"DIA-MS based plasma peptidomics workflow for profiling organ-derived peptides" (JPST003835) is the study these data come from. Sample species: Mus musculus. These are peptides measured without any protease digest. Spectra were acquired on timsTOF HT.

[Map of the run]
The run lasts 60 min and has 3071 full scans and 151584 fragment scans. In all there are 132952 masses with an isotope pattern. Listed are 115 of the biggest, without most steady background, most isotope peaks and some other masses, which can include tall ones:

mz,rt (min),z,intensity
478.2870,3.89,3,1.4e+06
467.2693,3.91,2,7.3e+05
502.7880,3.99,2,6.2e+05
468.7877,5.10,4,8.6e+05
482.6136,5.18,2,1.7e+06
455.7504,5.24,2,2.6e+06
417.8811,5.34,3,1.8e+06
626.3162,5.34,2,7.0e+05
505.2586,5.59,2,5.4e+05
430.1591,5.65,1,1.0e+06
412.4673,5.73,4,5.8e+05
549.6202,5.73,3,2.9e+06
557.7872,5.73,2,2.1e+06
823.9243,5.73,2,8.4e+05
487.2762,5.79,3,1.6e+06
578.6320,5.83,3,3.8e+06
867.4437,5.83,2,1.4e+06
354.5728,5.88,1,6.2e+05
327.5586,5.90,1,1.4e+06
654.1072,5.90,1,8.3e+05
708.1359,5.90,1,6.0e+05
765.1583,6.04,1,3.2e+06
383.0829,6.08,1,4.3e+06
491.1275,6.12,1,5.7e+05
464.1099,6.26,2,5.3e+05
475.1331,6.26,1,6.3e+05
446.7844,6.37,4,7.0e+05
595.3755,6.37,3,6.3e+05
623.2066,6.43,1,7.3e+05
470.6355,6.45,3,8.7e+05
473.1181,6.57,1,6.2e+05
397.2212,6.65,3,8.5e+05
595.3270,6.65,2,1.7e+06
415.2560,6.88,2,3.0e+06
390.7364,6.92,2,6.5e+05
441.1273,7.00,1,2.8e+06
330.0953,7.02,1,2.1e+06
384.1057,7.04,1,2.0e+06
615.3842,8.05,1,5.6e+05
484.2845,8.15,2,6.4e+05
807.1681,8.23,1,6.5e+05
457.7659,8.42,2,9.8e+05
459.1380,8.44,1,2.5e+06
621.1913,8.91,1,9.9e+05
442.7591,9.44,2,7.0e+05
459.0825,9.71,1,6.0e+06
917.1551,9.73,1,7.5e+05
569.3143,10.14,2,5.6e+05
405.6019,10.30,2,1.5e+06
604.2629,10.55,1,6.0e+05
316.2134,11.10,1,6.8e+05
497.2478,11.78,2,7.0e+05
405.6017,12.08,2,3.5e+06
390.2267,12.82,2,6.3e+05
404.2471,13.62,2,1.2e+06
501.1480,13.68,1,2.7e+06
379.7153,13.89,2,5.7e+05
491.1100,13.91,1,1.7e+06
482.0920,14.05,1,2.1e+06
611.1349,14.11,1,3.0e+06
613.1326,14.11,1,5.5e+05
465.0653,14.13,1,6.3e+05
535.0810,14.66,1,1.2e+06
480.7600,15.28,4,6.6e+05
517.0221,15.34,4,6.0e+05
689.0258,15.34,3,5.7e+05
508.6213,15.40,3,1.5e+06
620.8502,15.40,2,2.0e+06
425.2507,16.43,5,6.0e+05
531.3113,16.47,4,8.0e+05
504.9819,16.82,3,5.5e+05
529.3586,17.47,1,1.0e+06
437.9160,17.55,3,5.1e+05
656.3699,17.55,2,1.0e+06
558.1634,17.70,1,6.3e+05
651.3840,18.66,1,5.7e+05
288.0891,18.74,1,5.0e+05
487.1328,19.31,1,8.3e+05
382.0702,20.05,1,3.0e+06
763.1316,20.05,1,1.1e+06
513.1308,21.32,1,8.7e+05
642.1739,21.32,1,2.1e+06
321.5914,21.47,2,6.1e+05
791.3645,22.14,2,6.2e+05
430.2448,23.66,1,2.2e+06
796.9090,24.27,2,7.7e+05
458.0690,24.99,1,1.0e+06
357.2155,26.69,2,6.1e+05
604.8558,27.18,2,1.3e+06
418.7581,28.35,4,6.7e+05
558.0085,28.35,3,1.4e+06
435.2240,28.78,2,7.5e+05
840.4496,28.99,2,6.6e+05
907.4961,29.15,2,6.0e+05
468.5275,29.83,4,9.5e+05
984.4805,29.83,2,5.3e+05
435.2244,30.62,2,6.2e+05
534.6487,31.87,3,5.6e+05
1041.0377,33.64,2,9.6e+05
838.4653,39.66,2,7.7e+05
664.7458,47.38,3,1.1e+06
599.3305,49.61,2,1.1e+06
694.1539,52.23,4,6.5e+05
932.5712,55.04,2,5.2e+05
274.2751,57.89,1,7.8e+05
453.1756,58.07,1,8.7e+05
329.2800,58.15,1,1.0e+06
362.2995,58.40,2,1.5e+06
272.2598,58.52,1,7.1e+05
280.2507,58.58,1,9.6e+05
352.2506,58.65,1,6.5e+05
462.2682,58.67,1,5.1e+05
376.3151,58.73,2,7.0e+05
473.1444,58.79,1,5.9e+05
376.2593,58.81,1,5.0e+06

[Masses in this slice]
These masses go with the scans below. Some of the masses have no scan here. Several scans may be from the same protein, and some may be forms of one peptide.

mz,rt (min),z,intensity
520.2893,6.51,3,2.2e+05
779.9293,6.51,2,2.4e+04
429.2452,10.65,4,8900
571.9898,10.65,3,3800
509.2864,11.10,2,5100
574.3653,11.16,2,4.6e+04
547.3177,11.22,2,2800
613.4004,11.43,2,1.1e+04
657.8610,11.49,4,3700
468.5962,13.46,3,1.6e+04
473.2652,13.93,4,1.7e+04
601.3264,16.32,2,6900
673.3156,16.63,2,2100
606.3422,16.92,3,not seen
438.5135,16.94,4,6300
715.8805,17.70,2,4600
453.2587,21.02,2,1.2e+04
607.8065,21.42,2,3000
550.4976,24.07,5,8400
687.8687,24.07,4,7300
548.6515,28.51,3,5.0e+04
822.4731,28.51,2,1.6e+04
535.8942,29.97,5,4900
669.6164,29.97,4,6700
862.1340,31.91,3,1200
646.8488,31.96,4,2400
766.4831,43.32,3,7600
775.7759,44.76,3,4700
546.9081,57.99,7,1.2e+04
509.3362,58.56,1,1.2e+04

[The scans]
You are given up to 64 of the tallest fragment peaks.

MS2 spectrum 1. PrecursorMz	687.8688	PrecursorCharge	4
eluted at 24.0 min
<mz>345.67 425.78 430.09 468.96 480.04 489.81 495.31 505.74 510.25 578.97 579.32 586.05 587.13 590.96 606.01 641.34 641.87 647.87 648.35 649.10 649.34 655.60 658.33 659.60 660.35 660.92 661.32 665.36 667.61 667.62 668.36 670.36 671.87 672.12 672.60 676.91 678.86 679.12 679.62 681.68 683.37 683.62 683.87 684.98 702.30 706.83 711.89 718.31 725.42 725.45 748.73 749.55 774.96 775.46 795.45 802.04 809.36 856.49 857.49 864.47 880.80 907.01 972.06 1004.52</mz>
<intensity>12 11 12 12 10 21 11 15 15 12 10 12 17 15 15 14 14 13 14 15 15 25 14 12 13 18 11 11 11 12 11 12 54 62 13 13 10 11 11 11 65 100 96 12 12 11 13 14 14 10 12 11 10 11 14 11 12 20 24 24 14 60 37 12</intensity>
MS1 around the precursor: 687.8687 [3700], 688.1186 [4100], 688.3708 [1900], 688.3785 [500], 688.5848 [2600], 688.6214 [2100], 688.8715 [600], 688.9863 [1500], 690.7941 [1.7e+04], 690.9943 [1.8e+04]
Fragment assignments:
y8 2+ 489.81
y12 2+ 725.42
y13 2+ +V 774.96
y14 2+ +Y 856.49
y15 2+ +T 907.01
y22 4+ 648.35
b7 661.32
b16 3+ 590.96
b10-H2O 2+ 510.25
prec-CH4SO 4+ 671.87
prec-H2O 4+ 683.37
prec-NH3 4+ 683.62
prec-CH4SO 4+ 13C 672.12
prec-NH3 4+ 13C 683.87
y13 2+ 13C 775.46
Best hit: GTSKESAM[+15.9949]KTYVEKVDELKKKYGI
Estimated confidence: 90%
Protein: Acyl-CoA-binding protein (Dbi, P31786)

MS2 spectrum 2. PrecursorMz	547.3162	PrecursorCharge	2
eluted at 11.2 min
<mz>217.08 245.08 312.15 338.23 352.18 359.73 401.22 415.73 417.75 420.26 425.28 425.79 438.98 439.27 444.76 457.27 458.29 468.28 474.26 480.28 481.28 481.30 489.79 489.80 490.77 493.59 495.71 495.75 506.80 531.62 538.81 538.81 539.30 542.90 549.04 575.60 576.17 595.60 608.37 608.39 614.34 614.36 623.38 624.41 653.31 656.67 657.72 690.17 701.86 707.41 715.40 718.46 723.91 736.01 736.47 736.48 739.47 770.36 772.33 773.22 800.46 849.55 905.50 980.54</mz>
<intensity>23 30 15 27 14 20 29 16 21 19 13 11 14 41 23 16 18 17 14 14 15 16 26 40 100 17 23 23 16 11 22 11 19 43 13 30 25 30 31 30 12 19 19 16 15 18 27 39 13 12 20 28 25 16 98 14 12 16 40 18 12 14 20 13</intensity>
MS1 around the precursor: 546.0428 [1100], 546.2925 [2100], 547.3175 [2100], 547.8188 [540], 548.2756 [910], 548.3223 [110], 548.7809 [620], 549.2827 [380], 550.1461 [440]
Fragment assignments:
y3 +YGI 352.18
y4 +K 480.28
y5 +K 608.37
y6 +K 736.47
y7 +L 849.55
y7 2+ 425.28
y8 2+ +E 489.80
b2 +DE 245.08
b5 +LKK 614.34
b7 +KY 905.50
a2 217.08
prec-NH3 2+ 538.81
internal-KKY 420.26
Best hit: DELKKKYGI
Estimated confidence: 99%
Protein: Acyl-CoA-binding protein (Dbi, P31786)

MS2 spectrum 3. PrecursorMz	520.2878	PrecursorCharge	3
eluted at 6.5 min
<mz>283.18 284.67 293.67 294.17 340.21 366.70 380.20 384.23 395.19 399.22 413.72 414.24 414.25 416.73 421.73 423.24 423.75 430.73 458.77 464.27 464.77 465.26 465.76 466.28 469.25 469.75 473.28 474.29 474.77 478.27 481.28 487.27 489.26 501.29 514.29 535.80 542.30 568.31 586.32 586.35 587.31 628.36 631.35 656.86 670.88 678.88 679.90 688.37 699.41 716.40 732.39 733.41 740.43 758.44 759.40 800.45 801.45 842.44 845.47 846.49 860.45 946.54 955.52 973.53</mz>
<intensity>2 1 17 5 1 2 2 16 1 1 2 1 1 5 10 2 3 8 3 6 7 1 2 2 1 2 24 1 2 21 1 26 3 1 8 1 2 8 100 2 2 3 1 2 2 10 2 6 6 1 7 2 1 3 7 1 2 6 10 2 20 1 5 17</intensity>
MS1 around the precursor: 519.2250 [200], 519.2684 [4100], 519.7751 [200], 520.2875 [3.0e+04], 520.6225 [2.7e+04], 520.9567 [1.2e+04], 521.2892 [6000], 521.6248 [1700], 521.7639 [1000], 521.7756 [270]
Fragment assignments:
y5 489.26
y6 +P 586.32
y6 2+ 293.67
y7 +I 699.41
y8 +T 800.45
b7 688.37
b8 +A 759.40
b8 2+ 380.20
b9 +T 860.45
b9 2+ 430.73
b10 +I 973.53
b10 2+ 487.27
b11 2+ +P 535.80
b13 2+ +GK 628.36
b14 2+ +T 678.88
y4-H2O 414.24
y6-H2O 568.31
b6-NH3 542.30
b9-H2O 842.44
b9-H2O 2+ 421.73
b10-H2O 955.52
b10-H2O 2+ 478.27
prec-H2O 3+ 514.29
internal-PGKT 384.23
internal-KKSE 473.28
Best hit: GASKKSEATIPGKTPS
Estimated confidence: 90%
Protein: Leydig cell tumor 10 kDa protein homolog (D8Ertd738e, Q8R1F0)

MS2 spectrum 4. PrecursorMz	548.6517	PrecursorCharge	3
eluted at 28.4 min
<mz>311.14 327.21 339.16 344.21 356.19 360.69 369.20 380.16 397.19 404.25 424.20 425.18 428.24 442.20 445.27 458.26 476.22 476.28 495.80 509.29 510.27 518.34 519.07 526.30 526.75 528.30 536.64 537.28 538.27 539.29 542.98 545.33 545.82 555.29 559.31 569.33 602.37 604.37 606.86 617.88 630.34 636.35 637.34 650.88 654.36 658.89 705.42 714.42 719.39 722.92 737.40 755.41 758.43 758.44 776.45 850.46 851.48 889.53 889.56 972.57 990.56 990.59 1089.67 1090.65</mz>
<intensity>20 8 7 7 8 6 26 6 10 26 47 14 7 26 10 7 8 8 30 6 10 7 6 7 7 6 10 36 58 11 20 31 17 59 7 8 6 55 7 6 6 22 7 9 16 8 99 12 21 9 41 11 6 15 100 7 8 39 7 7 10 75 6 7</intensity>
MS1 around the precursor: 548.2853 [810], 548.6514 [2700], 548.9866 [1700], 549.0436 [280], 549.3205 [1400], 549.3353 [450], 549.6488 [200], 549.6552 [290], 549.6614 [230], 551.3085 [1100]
Fragment assignments:
y3 +KEK 404.25
y5 +SI 604.37
y6 +T 705.42
y7 +A 776.45
y8 +L 889.53
y8 2+ 445.27
y9 +T 990.59
y9 2+ 495.80
y10 2+ +V 545.33
y12 2+ +NI 658.89
y13 2+ +Q 722.92
y14 2+ +A 758.44
b4 442.20
b5 +I 555.29
b6 +V 654.36
b7 +T 755.41
y6-H2O 2+ 344.21
y9-H2O 972.57
y13-NH3 2+ 714.42
b3-NH3 311.14
b4-H2O 424.20
b4-NH3 425.18
b5-H2O 537.28
b5-NH3 538.27
b6-H2O 636.35
b6-NH3 637.34
b7-H2O 737.40
prec-NH3 3+ 542.98
internal-QNI 356.19
Best hit: QAQNIVTLATSIKEK
Estimated confidence: 99%
Protein: Citramalyl-CoA lyase, mitochondrial (Clybl, Q8R4N0)

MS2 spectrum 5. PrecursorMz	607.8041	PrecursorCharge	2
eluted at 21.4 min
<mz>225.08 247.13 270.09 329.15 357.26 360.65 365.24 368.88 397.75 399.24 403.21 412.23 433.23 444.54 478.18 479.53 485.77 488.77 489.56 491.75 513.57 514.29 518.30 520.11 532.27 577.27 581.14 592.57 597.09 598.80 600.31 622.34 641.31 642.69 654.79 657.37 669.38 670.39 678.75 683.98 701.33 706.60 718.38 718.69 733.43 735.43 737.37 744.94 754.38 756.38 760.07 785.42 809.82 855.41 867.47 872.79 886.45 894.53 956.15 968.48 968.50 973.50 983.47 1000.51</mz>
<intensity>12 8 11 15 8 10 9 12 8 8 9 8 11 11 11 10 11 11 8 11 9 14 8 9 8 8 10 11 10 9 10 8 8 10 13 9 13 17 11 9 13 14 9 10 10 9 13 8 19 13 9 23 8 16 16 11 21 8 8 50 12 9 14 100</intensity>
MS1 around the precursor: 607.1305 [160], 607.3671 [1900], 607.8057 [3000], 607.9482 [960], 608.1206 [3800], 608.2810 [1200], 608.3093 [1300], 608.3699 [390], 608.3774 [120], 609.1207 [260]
Fragment assignments:
y2 +LD 247.13
y5 +PGL 514.29
y6 +R 670.39
y7 +D 785.42
y8 +T 886.45
y9 +N 1000.51
b3 +DVN 329.15
b6 +TDR 701.33
b8 +PG 855.41
b9 +L 968.48
y9-NH3 983.47
y9-H2O 2+ 491.75
b10-H2O 2+ 532.27
prec-H2O 2+ 598.80
Best hit: DVNTDRPGLLD
Estimated confidence: 99%
Protein: Acyl-CoA-binding protein (Dbi, P31786)

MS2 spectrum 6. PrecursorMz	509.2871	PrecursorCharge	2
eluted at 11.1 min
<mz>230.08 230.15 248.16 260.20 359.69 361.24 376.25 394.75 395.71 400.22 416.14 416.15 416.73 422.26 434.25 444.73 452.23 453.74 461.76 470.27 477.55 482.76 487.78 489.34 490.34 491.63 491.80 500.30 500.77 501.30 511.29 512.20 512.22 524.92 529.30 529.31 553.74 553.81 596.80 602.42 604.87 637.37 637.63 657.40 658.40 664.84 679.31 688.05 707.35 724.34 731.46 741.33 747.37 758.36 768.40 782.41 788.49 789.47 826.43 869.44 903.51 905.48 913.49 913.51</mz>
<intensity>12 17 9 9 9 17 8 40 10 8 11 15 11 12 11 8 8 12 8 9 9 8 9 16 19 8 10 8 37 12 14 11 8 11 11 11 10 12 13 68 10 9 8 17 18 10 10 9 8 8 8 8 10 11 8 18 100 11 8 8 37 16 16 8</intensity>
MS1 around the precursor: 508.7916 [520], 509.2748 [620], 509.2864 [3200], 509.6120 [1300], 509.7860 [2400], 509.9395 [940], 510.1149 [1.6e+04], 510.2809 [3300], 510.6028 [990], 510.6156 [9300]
Fragment assignments:
y2 +KL 260.20
y3 +T 361.24
y4 +K 489.34
y5 +L 602.42
y6 +E 731.46
y7 +G 788.49
y7 2+ 394.75
y8 +D 903.51
b2 +ND 230.08
b4 +GE 416.14
b7 +LKT 758.36
b5-NH3 512.20
b7-NH3 741.33
b8-NH3 869.44
prec-NH3 2+ 500.77
Best hit: NDGELKTKL
Estimated confidence: 99%
Protein: Solute carrier organic anion transporter family member 1A1 (Slco1a1, Q9QXZ6) (or a close relative)

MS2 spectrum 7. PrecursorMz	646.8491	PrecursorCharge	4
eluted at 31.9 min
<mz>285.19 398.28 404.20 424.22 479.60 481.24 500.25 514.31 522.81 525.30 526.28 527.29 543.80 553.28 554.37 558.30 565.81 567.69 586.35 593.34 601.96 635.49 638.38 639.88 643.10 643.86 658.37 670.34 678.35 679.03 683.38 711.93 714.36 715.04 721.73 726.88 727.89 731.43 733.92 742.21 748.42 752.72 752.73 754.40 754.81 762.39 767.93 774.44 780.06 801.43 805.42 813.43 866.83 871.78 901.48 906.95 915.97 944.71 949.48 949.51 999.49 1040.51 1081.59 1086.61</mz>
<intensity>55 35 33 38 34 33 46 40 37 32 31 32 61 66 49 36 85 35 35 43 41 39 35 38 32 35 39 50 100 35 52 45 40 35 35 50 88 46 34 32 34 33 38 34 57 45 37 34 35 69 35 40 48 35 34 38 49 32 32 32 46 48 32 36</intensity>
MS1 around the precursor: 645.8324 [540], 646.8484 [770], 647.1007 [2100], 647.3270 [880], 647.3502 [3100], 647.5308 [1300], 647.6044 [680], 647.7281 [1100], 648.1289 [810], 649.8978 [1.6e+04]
Fragment assignments:
y3 +YKN 424.22
y4 +G 481.24
y7 +KGF 813.43
y9 +GE 999.49
y9 2+ 500.25
y13 2+ 678.35
y14 2+ +V 727.89
y15 2+ +F 801.43
y17 2+ +DN 915.97
y21 3+ 752.72
b5 554.37
b10 2+ 565.81
y17-H2O 2+ 906.95
b6-NH3 638.38
b14-H2O 2+ 733.92
Best hit: KTVPKTVDNFVALATGEKGFGYKN
Estimated confidence: 90%
Protein: Peptidyl-prolyl cis-trans isomerase B (Ppib, P24369)

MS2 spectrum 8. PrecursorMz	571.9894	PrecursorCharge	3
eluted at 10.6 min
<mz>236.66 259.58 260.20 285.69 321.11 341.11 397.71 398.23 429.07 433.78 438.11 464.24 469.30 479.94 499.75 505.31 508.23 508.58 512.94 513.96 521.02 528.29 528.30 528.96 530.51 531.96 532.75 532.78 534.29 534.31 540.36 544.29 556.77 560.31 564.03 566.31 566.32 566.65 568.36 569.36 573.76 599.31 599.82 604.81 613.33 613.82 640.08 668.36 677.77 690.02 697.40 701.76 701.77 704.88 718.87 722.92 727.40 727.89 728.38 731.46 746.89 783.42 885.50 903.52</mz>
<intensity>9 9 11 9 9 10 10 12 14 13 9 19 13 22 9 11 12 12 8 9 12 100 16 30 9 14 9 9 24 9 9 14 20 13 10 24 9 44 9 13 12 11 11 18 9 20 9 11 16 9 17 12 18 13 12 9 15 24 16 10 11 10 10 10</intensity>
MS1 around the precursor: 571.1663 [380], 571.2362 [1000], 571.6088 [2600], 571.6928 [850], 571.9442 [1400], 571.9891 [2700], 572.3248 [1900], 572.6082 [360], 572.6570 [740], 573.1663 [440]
Compared with scan 6, this peptide measures about 696.39 Da heavier. Recurring here: that scan's y2, y6 and y8.
Fragment assignments:
y2 +KL 260.20
y6 731.46
y8 +DG 903.52
b5 568.36
b6 +E 697.40
b10 2+ 556.77
b13 2+ +LKT 727.89
y4-NH3 2+ 236.66
y8-H2O 885.50
y13-NH3 2+ 727.40
b7-NH3 2+ 397.71
b12-H2O 2+ 668.36
b13-H2O 2+ 718.87
b14-NH3 2+ 783.42
a5 540.36
prec-NH3 3+ 566.31
prec-NH3 3+ 13C 566.65
Best hit: RSPKVENDGELKTKL
Estimated confidence: 99%
Protein: Solute carrier organic anion transporter family member 1A1 (Slco1a1, Q9QXZ6)

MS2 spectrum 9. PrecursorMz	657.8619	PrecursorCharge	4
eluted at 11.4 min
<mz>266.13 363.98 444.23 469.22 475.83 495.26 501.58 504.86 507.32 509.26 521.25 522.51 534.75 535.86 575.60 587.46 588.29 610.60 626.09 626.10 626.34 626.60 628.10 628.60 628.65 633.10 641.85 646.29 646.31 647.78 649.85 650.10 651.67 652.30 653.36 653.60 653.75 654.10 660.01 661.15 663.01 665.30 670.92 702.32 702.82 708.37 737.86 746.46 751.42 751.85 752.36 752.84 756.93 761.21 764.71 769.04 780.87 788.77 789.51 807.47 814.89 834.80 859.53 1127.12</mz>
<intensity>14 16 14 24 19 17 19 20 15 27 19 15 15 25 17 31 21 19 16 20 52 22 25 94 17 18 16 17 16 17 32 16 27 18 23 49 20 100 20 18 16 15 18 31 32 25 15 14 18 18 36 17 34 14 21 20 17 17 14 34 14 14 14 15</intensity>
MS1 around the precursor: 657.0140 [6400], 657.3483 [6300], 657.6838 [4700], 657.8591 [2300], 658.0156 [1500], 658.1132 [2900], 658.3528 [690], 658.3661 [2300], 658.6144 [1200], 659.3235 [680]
Fragment assignments:
y6 746.46
b3 +GAH 266.13
b8 2+ 444.23
b13 2+ 702.32
b14 2+ +V 751.85
b14 3+ 501.58
b21 3+ 751.42
b6-H2O 626.34
prec-H2O 4+ 653.36
prec-NH3 4+ 653.60
b13 2+ 13C 702.82
Best hit: GAHIKHNEETGDNVGPLIIKKKET
Estimated confidence: 90%
Protein: CDGSH iron-sulfur domain-containing protein 1 (Cisd1, Q91WS0)

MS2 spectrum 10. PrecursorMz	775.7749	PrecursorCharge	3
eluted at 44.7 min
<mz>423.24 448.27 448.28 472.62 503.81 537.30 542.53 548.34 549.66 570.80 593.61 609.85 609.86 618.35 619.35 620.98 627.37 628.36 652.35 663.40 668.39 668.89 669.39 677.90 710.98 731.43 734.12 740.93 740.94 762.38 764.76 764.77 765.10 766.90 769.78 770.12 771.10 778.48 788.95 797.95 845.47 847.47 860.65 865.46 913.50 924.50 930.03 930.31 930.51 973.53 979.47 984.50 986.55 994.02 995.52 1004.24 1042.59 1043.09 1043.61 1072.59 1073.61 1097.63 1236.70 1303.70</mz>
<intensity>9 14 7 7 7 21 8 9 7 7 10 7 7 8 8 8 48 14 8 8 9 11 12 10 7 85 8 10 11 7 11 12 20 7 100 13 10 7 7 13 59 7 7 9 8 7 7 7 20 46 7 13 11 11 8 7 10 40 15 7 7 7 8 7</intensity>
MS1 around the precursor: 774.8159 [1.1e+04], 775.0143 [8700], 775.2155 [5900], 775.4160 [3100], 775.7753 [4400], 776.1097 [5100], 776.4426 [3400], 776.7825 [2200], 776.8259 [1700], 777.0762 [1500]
Fragment assignments:
y4 448.28
y7 +PSV 731.43
y8 +N 845.47
y8 2+ 423.24
y9 +Q 973.53
y10 +V 1072.59
y15 2+ 865.46
y18 2+ +LIK 1042.59
b10 2+ 627.37
b12 2+ +VQ 740.93
b13 2+ +N 797.95
b19 2+ 1097.63
b8-NH3 2+ 503.81
b10-NH3 1236.70
b10-H2O 2+ 618.35
b11-NH3 2+ 668.39
b13-H2O 2+ 788.95
b16-H2O 2+ 930.51
prec-H2O 3+ 769.78
b11-NH3 2+ 13C 668.89
b11-NH3 2+ 13C2 669.39
y10 13C 1073.61
Best hit: QILIKWLQTEVQNPSVTSKI
Estimated confidence: 90%
Protein: Bifunctional epoxide hydrolase 2 (Ephx2, P34914)

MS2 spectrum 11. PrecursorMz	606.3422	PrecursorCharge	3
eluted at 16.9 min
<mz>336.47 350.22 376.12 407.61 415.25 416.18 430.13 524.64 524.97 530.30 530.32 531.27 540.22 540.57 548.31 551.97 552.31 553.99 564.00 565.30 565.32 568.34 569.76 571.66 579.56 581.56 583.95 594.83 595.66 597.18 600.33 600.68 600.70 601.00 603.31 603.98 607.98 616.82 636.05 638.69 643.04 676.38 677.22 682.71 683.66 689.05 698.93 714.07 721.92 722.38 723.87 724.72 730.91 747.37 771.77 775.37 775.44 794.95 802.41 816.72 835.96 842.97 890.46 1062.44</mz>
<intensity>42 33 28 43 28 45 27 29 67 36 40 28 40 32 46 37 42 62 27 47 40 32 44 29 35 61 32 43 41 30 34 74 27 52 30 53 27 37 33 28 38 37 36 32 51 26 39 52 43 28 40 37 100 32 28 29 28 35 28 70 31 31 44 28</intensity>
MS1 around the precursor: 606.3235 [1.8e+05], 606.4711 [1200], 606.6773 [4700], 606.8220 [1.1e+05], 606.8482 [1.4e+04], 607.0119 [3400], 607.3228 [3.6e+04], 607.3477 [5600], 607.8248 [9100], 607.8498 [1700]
Fragment assignments:
y6 775.44
y7 +D 890.46
y12 2+ 730.91
y13 2+ +K 794.95
b10 2+ 565.30
b14 2+ 835.96
y12-NH3 2+ 722.38
y14-NH3 2+ 842.97
prec-H2O 3+ 600.33
prec-NH3 3+ 600.68
Best hit: DLKGKAKWDSWNKLK
Estimated confidence: 90%
Protein: Acyl-CoA-binding protein (Dbi, P31786)

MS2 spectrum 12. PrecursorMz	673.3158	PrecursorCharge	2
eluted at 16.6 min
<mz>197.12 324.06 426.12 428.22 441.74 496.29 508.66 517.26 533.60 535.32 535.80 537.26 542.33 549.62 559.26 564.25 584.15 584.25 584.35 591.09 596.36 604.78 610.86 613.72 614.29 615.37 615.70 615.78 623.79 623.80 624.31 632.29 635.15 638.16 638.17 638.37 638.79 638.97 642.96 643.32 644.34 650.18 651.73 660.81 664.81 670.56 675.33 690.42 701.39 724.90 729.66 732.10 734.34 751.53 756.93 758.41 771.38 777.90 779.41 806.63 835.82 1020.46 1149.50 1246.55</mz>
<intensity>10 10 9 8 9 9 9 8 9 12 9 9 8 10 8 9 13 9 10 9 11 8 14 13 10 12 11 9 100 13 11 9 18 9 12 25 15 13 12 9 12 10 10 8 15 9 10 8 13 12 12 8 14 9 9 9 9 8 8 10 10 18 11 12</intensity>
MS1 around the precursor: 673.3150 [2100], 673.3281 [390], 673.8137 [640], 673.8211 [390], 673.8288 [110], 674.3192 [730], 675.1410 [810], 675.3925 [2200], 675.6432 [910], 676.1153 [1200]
Fragment assignments:
y5 517.26
y6 +D 632.29
y9 +TWT 1020.46
y10 +E 1149.50
y11 +P 1246.55
y11 2+ 623.79
b2 +VP 197.12
b11-H2O 2+ 604.78
prec-NH3 2+ 664.81
Best hit: VPETWTDGPKDT
Estimated confidence: 90%
Protein: Large ribosomal subunit protein uL24m (Mrpl24, Q9CQ06)

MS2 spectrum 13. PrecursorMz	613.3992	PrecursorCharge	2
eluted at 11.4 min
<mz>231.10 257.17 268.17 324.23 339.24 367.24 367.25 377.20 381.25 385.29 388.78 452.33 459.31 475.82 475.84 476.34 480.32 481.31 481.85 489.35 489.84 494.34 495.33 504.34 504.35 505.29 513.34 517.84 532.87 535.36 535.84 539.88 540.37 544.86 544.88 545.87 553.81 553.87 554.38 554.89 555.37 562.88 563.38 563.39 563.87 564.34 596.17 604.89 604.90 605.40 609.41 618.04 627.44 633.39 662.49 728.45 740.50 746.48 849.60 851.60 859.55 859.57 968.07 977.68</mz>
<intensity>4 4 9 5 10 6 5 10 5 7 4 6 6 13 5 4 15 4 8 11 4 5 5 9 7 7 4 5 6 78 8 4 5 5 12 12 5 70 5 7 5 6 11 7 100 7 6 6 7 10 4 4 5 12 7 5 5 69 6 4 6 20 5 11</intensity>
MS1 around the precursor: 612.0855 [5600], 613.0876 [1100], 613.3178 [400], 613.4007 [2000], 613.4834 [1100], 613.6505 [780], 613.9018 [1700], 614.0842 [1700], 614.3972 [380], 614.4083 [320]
Fragment assignments:
y3 +KET 377.20
y4 +K 505.29
y5 +K 633.39
y6 +I 746.48
y7 +I 859.57
y9 2+ +PL 535.36
y10 2+ +G 563.87
b4 367.24
b5 +I 480.32
b8 +IKK 849.60
b9 +K 977.68
b9 2+ 489.35
b10 2+ +E 553.87
y6-H2O 728.45
b10-H2O 2+ 544.86
a4 339.24
a5 452.33
prec-NH3 2+ 604.89
internal-GPL 268.17
internal-PLI 324.23
internal-GPLI 381.25
internal-KKK 385.29
Best hit: VGPLIIKKKET
Estimated confidence: 99%
Protein: CDGSH iron-sulfur domain-containing protein 1 (Cisd1, Q91WS0)

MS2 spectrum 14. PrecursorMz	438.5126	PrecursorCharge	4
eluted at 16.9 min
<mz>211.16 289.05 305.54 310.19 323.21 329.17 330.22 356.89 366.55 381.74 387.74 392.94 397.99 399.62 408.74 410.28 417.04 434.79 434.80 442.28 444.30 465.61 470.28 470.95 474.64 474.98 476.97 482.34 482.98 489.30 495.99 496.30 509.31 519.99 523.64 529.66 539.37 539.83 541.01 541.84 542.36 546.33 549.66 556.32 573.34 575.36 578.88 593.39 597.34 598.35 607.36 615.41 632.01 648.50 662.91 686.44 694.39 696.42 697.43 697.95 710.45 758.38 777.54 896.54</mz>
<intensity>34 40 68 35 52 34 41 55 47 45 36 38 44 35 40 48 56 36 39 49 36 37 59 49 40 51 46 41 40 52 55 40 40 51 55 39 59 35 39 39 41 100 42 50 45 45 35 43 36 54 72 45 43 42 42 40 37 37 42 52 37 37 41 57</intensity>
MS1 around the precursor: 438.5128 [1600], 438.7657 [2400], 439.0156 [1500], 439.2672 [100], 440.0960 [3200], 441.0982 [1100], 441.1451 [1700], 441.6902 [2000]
Fragment assignments:
y4 556.32
y12 2+ 697.43
y14 3+ +DK 546.33
b8 896.54
b5-NH3 597.34
b9-H2O 2+ 489.30
b10-H2O 2+ 539.83
Best hit: NDKKKGPKVTVKVYF
Estimated confidence: 90%
Protein: Peptidyl-prolyl cis-trans isomerase B (Ppib, P24369)

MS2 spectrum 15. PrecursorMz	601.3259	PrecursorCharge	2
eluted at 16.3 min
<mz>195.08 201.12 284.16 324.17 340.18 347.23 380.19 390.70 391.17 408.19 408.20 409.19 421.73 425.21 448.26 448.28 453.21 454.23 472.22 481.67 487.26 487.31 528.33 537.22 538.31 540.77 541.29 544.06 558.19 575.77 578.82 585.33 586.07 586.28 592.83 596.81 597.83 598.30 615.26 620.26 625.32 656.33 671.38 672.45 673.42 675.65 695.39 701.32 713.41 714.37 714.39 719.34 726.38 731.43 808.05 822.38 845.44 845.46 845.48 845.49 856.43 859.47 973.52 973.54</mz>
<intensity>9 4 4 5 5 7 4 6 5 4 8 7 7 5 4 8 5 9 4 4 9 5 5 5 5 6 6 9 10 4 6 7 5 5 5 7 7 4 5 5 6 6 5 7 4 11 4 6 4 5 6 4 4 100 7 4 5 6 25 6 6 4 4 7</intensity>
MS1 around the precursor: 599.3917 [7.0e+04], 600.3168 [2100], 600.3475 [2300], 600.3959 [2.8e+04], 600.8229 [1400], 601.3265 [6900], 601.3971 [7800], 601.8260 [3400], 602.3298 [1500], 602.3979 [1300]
Relative to scan 10, the neutral mass is about 1123.67 Da lighter. Recurring here: that scan's y4, y7, y8 and y9.
Fragment assignments:
y3 +SKI 347.23
y4 +T 448.28
y7 +PSV 731.43
y8 +N 845.48
y9 +Q 973.54
y9 2+ 487.26
y7-H2O 713.41
b4-H2O 453.21
a2 201.12
internal-PSV 284.16
Best hit: EVQNPSVTSKI
Estimated confidence: 99%
Protein: Bifunctional epoxide hydrolase 2 (Ephx2, P34914)

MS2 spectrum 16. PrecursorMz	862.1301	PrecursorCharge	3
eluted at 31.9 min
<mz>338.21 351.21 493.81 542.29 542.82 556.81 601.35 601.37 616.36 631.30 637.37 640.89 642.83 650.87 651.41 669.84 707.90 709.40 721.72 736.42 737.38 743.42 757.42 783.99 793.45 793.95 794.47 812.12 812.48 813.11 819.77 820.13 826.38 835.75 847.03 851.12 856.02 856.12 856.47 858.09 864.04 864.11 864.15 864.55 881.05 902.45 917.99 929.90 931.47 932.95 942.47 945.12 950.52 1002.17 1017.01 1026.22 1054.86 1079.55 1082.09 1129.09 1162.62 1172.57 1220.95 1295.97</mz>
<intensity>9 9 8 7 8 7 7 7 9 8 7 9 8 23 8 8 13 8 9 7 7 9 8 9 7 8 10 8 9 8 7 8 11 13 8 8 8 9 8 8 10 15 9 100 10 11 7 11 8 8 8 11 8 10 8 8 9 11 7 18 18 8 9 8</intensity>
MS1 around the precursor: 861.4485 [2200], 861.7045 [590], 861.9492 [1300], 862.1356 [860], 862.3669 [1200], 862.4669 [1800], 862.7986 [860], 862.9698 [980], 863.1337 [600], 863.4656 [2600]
Fragment assignments:
y8 942.47
y12 2+ 642.83
b12 2+ 650.87
b15 2+ +LAT 793.45
b18 2+ +GEK 950.52
b22 2+ 1162.62
y13-NH3 2+ 669.84
b10-H2O 2+ 556.81
prec-H2O 3+ 856.12
b15 2+ 13C 793.95
Best hit: KTVPKTVDNFVALATGEKGFGYKN
Estimated confidence: 60%
Protein: Peptidyl-prolyl cis-trans isomerase B (Ppib, P24369), if the peptide is right

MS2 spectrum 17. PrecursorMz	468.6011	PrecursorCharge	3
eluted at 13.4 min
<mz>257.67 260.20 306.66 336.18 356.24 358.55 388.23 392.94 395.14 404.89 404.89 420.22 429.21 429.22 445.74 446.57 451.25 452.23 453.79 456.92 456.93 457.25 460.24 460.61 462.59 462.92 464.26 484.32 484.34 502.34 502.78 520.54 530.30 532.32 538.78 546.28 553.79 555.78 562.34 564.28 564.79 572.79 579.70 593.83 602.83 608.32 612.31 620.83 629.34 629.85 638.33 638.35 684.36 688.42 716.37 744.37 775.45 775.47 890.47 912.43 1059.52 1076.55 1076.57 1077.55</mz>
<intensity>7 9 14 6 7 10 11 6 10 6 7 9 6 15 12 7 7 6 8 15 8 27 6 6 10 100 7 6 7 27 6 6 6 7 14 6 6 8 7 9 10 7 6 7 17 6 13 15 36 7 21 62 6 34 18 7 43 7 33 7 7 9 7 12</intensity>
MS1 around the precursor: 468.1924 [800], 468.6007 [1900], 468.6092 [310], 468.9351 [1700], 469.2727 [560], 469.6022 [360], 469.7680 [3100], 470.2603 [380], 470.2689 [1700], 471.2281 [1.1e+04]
Fragment assignments:
y2 +LK 260.20
y4 +NK 502.34
y5 +W 688.42
y6 +S 775.45
y6 2+ 388.23
y7 +D 890.47
y7 2+ 445.74
y8 +W 1076.55
y8 2+ 538.78
y9 2+ +K 602.83
y10 2+ +A 638.35
b5 629.34
b6 +S 716.37
b9 2+ +WNK 572.79
y4-H2O 484.32
y8-NH3 1059.52
y9-H2O 2+ 593.83
b5-NH3 612.31
b5-NH3 2+ 306.66
b9-NH3 2+ 564.28
b10-NH3 2+ 620.83
prec-H2O 3+ 462.59
prec-NH3 3+ 462.92
y8 13C 1077.55
Best hit: KAKWDSWNKLK
Estimated confidence: 99%
Protein: Acyl-CoA-binding protein (Dbi, P31786)

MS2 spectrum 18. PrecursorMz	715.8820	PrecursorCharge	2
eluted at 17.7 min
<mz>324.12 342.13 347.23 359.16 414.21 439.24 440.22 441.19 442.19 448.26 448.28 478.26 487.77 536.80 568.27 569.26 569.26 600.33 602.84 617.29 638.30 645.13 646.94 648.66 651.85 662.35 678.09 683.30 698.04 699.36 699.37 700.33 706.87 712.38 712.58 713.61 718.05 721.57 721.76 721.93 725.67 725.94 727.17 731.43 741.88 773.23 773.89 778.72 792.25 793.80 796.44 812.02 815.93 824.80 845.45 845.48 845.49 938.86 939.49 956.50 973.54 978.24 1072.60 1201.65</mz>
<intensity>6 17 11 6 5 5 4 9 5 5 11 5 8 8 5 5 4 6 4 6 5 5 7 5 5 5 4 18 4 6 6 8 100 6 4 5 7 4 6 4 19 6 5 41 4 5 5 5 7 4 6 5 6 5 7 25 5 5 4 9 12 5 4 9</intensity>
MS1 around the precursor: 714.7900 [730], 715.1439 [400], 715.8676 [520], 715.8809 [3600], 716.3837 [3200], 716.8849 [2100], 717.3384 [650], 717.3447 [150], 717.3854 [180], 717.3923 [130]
Compared with scan 15, the neutral mass is about 229.11 Da heavier. Shared peaks include that scan's y3, y4, y7, y8 and y9.
Fragment assignments:
y3 +SKI 347.23
y4 +T 448.28
y7 +PSV 731.43
y8 +N 845.48
y9 +Q 973.54
y10 +V 1072.60
y10 2+ 536.80
y11 +E 1201.65
y12 2+ +T 651.85
b3 +QTE 359.16
b6 +VQN 700.33
y9-NH3 956.50
y9-H2O 2+ 478.26
b3-NH3 342.13
b4-H2O 440.22
b4-NH3 441.19
b5-H2O 568.27
b5-NH3 569.26
b6-NH3 683.30
prec-H2O 2+ 706.87
Best hit: QTEVQNPSVTSKI
Estimated confidence: 99%
Protein: Bifunctional epoxide hydrolase 2 (Ephx2, P34914)

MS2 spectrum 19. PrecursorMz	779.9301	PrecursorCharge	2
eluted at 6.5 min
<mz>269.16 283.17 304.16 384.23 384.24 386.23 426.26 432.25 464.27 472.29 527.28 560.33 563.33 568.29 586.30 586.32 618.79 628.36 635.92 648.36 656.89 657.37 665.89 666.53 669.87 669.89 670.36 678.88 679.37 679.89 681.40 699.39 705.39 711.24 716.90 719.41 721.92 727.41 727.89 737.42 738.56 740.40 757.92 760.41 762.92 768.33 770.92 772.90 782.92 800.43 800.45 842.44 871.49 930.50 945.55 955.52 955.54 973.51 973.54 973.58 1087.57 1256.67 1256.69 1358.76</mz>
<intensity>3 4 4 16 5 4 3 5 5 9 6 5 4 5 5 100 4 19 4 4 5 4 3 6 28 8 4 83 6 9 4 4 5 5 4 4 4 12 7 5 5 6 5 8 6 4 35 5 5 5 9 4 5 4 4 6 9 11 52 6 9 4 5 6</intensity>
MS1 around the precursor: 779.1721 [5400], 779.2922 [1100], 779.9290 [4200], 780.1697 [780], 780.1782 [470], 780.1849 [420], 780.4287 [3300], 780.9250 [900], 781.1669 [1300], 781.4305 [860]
The same neutral mass as scan 3, in a different charge state and at about the same time. Shared peaks include scan 3's b10, b13 2+, b14 2+, y6 and y8.
Fragment assignments:
y4 432.25
y6 +PG 586.32
y8 +TI 800.45
y9 +A 871.49
y11 +SE 1087.57
b5 472.29
b10 973.54
b13 2+ +PGK 628.36
b14 2+ +T 678.88
b15 2+ +P 727.41
y7-H2O 681.40
b7-H2O 670.36
b9-H2O 842.44
b10-H2O 955.52
b11-NH3 2+ 527.28
b14-H2O 2+ 669.87
a10 945.55
prec-H2O 2+ 770.92
internal-PGKT 384.23
Best hit: GASKKSEATIPGKTPS
Estimated confidence: 99%
Protein: Leydig cell tumor 10 kDa protein homolog (D8Ertd738e, Q8R1F0)

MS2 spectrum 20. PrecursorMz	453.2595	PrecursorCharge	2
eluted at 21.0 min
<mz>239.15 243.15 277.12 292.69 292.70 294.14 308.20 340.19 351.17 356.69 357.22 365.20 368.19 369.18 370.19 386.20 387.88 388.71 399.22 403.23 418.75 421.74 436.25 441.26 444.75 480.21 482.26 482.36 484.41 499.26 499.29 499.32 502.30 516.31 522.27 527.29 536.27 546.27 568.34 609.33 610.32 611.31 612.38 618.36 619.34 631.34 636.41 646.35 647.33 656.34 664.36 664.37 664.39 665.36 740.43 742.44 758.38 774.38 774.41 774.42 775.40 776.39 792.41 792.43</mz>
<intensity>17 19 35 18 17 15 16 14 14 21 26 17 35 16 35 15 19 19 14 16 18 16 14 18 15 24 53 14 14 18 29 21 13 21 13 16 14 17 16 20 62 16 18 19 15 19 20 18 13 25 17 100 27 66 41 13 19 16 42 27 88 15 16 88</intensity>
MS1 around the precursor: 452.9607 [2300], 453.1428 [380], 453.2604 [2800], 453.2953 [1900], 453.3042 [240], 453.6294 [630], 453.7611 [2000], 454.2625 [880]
Fragment assignments:
y2 +QF 294.14
y4 +EL 536.27
y5 +K 664.37
y6 +Q 792.43
b4 499.29
b5 +L 612.38
b6 +Q 740.43
y2-NH3 277.12
y5-H2O 646.35
y5-NH3 647.33
y6-H2O 774.42
y6-NH3 775.40
b4-NH3 482.26
prec-NH3 2+ 444.75
internal-QKE-H2O 368.19
internal-QKE 386.20
Best hit: IQKELQF
Estimated confidence: 65%
Also possible: LQGSILQF (confidence 25%)
The fragments do not clearly separate these candidates.

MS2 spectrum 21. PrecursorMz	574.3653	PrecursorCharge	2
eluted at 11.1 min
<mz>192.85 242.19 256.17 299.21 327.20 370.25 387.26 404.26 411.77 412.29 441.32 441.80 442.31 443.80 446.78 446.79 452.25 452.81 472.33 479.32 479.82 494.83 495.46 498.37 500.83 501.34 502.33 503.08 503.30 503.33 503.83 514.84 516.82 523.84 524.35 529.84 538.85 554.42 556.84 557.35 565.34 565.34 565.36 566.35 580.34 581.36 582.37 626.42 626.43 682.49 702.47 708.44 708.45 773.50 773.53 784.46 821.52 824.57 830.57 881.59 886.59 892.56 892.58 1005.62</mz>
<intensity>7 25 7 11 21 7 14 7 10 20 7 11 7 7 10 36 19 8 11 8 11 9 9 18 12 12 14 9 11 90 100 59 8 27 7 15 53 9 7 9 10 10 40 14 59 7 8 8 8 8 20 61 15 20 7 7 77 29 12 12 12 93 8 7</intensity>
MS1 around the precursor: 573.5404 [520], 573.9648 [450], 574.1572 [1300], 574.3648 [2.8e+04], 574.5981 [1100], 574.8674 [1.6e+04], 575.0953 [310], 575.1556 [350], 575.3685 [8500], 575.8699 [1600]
Fragment assignments:
y4 452.25
y5 +K 580.34
y6 +K 708.44
y7 +L 821.52
y8 +A 892.56
y8 2+ 446.79
y9 2+ +I 503.33
y10 2+ +A 538.85
b4 327.20
b8 824.57
b9 +G 881.59
b10 2+ +F 514.84
y10-H2O 2+ 529.84
a4 299.21
prec-H2O 2+ 565.36
internal-LKKK 498.37
y9 2+ 13C 503.83
Best hit: AAIALKKKGFT
Estimated confidence: 99%
Protein: Bifunctional epoxide hydrolase 2 (Ephx2, P34914)

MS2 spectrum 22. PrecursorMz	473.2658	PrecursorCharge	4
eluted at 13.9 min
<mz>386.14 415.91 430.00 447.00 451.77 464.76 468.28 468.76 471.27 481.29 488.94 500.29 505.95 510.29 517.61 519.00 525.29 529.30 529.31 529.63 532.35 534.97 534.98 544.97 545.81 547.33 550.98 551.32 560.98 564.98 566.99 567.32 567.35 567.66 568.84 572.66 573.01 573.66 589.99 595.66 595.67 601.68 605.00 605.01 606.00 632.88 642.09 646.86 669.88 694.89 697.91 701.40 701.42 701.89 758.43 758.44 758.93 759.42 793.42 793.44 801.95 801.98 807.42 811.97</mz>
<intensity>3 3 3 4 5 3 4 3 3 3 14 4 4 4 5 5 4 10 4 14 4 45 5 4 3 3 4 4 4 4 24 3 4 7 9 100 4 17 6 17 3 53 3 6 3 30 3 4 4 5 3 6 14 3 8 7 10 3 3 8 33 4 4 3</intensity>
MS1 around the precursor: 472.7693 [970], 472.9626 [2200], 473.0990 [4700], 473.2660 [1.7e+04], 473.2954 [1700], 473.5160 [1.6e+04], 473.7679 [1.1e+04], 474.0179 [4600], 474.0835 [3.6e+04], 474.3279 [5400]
Fragment assignments:
y9 2+ 568.84
y10 2+ +K 632.88
y11 2+ +H 701.42
y12 2+ +N 758.43
y12 3+ 505.95
y13 2+ +S 801.95
y13 3+ 534.97
y14 3+ +L 572.66
y15 3+ +S 601.68
y13-NH3 2+ 793.44
prec-H2O 4+ 468.76
y12 2+ 13C 758.93
Best hit: SSLSNHKYVPRRAVLY
Estimated confidence: 90%
Protein: Citramalyl-CoA lyase, mitochondrial (Clybl, Q8R4N0)

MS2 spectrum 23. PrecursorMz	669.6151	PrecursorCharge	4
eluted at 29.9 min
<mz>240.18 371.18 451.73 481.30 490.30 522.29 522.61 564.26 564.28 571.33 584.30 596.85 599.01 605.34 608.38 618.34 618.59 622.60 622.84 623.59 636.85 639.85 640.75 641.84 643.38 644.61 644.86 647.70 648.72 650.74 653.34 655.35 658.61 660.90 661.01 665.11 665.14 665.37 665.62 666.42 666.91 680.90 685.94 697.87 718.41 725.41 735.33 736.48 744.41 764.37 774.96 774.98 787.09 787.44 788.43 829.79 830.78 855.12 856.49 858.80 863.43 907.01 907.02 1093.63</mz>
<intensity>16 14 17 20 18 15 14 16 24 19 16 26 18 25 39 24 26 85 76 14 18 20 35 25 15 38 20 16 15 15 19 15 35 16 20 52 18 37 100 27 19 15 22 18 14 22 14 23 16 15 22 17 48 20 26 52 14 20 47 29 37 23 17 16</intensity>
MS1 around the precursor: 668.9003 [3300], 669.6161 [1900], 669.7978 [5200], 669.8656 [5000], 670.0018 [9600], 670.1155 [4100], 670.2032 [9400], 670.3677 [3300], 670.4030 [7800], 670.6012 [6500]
Relative to scan 1, this peptide measures about 73.01 Da lighter. The peaks in common include scan 1's y12 2+, y13 2+, y14 2+ and y15 2+.
Fragment assignments:
y5 608.38
y6 +K 736.48
y9 +DEL 1093.63
y10 2+ +V 596.85
y11 2+ +K 660.90
y12 2+ +E 725.41
y13 2+ +V 774.96
y14 2+ +Y 856.49
y14 3+ 571.33
y15 2+ +T 907.01
y16 3+ +K 647.70
y20 3+ 787.09
y21 4+ +K 622.60
y22 3+ +S 858.80
b7 735.33
b8 +K 863.43
b10 2+ +TY 564.28
b21 3+ 829.79
prec-H2O 4+ 665.11
prec-NH3 4+ 665.37
y21 4+ 13C 622.84
prec-NH3 4+ 13C 665.62
Best hit: TSKESAMKTYVEKVDELKKKYGI
Estimated confidence: 99%
Protein: Acyl-CoA-binding protein (Dbi, P31786)

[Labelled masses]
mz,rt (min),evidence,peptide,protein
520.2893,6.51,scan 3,GASKKSEATIPGKTPS,D8Ertd738e
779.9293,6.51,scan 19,GASKKSEATIPGKTPS,D8Ertd738e
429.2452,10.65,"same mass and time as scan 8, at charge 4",RSPKVENDGELKTKL,Slco1a1
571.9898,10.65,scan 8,RSPKVENDGELKTKL,Slco1a1
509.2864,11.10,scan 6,NDGELKTKL,Slco1a1 (or a close relative)
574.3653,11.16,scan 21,AAIALKKKGFT,Ephx2
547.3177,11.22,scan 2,DELKKKYGI,Dbi
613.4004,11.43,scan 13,VGPLIIKKKET,Cisd1
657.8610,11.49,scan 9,GAHIKHNEETGDNVGPLIIKKKET,Cisd1
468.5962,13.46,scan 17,KAKWDSWNKLK,Dbi
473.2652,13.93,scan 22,SSLSNHKYVPRRAVLY,Clybl
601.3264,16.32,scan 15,EVQNPSVTSKI,Ephx2
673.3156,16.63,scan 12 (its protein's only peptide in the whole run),VPETWTDGPKDT,Mrpl24 (rests on one peptide)
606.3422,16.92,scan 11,DLKGKAKWDSWNKLK,Dbi
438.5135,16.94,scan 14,NDKKKGPKVTVKVYF,Ppib
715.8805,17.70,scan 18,QTEVQNPSVTSKI,Ephx2
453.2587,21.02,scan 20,IQKELQF (uncertain),-
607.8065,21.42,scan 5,DVNTDRPGLLD,Dbi
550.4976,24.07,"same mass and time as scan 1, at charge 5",GTSKESAM[+15.9949]KTYVEKVDELKKKYGI,Dbi
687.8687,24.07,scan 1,GTSKESAM[+15.9949]KTYVEKVDELKKKYGI,Dbi
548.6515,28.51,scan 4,QAQNIVTLATSIKEK,Clybl
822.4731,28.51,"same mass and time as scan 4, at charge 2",QAQNIVTLATSIKEK,Clybl
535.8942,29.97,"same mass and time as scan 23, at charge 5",TSKESAMKTYVEKVDELKKKYGI,Dbi
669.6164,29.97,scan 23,TSKESAMKTYVEKVDELKKKYGI,Dbi
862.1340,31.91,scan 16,KTVPKTVDNFVALATGEKGFGYKN (uncertain),"Ppib, if the peptide is right"
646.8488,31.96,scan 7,KTVPKTVDNFVALATGEKGFGYKN,Ppib
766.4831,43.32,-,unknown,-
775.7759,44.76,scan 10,QILIKWLQTEVQNPSVTSKI,Ephx2
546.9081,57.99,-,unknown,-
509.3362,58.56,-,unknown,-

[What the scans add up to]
- Scans 1, 2, 5, 11, 17 and 23: 6 peptides of Acyl-CoA-binding protein (Dbi, P31786). These scans cover residues 39-87 of its 87 residues.
- Scans 4 and 22: 2 peptides of Citramalyl-CoA lyase, mitochondrial (Clybl, Q8R4N0). These scans cover residues 33-48 and 324-338 of its 338 residues.
- Scans 6 and 8: 2 peptides of Solute carrier organic anion transporter family member 1A1 (Slco1a1, Q9QXZ6). These scans cover residues 656-670 of its 670 residues. 1 of the peptides could also come from a close relative.
- Scans 7 and 14: 2 peptides of Peptidyl-prolyl cis-trans isomerase B (Ppib, P24369). These scans cover residues 34-48 and 67-90 of its 216 residues. Scan 16 may belong here too.
- Scans 9 and 13: 2 peptides of CDGSH iron-sulfur domain-containing protein 1 (Cisd1, Q91WS0). These scans cover residues 85-108 of its 108 residues.
- Scans 10, 15, 18 and 21: 4 peptides of Bifunctional epoxide hydrolase 2 (Ephx2, P34914). These scans cover residues 108-118 and 535-554 of its 554 residues.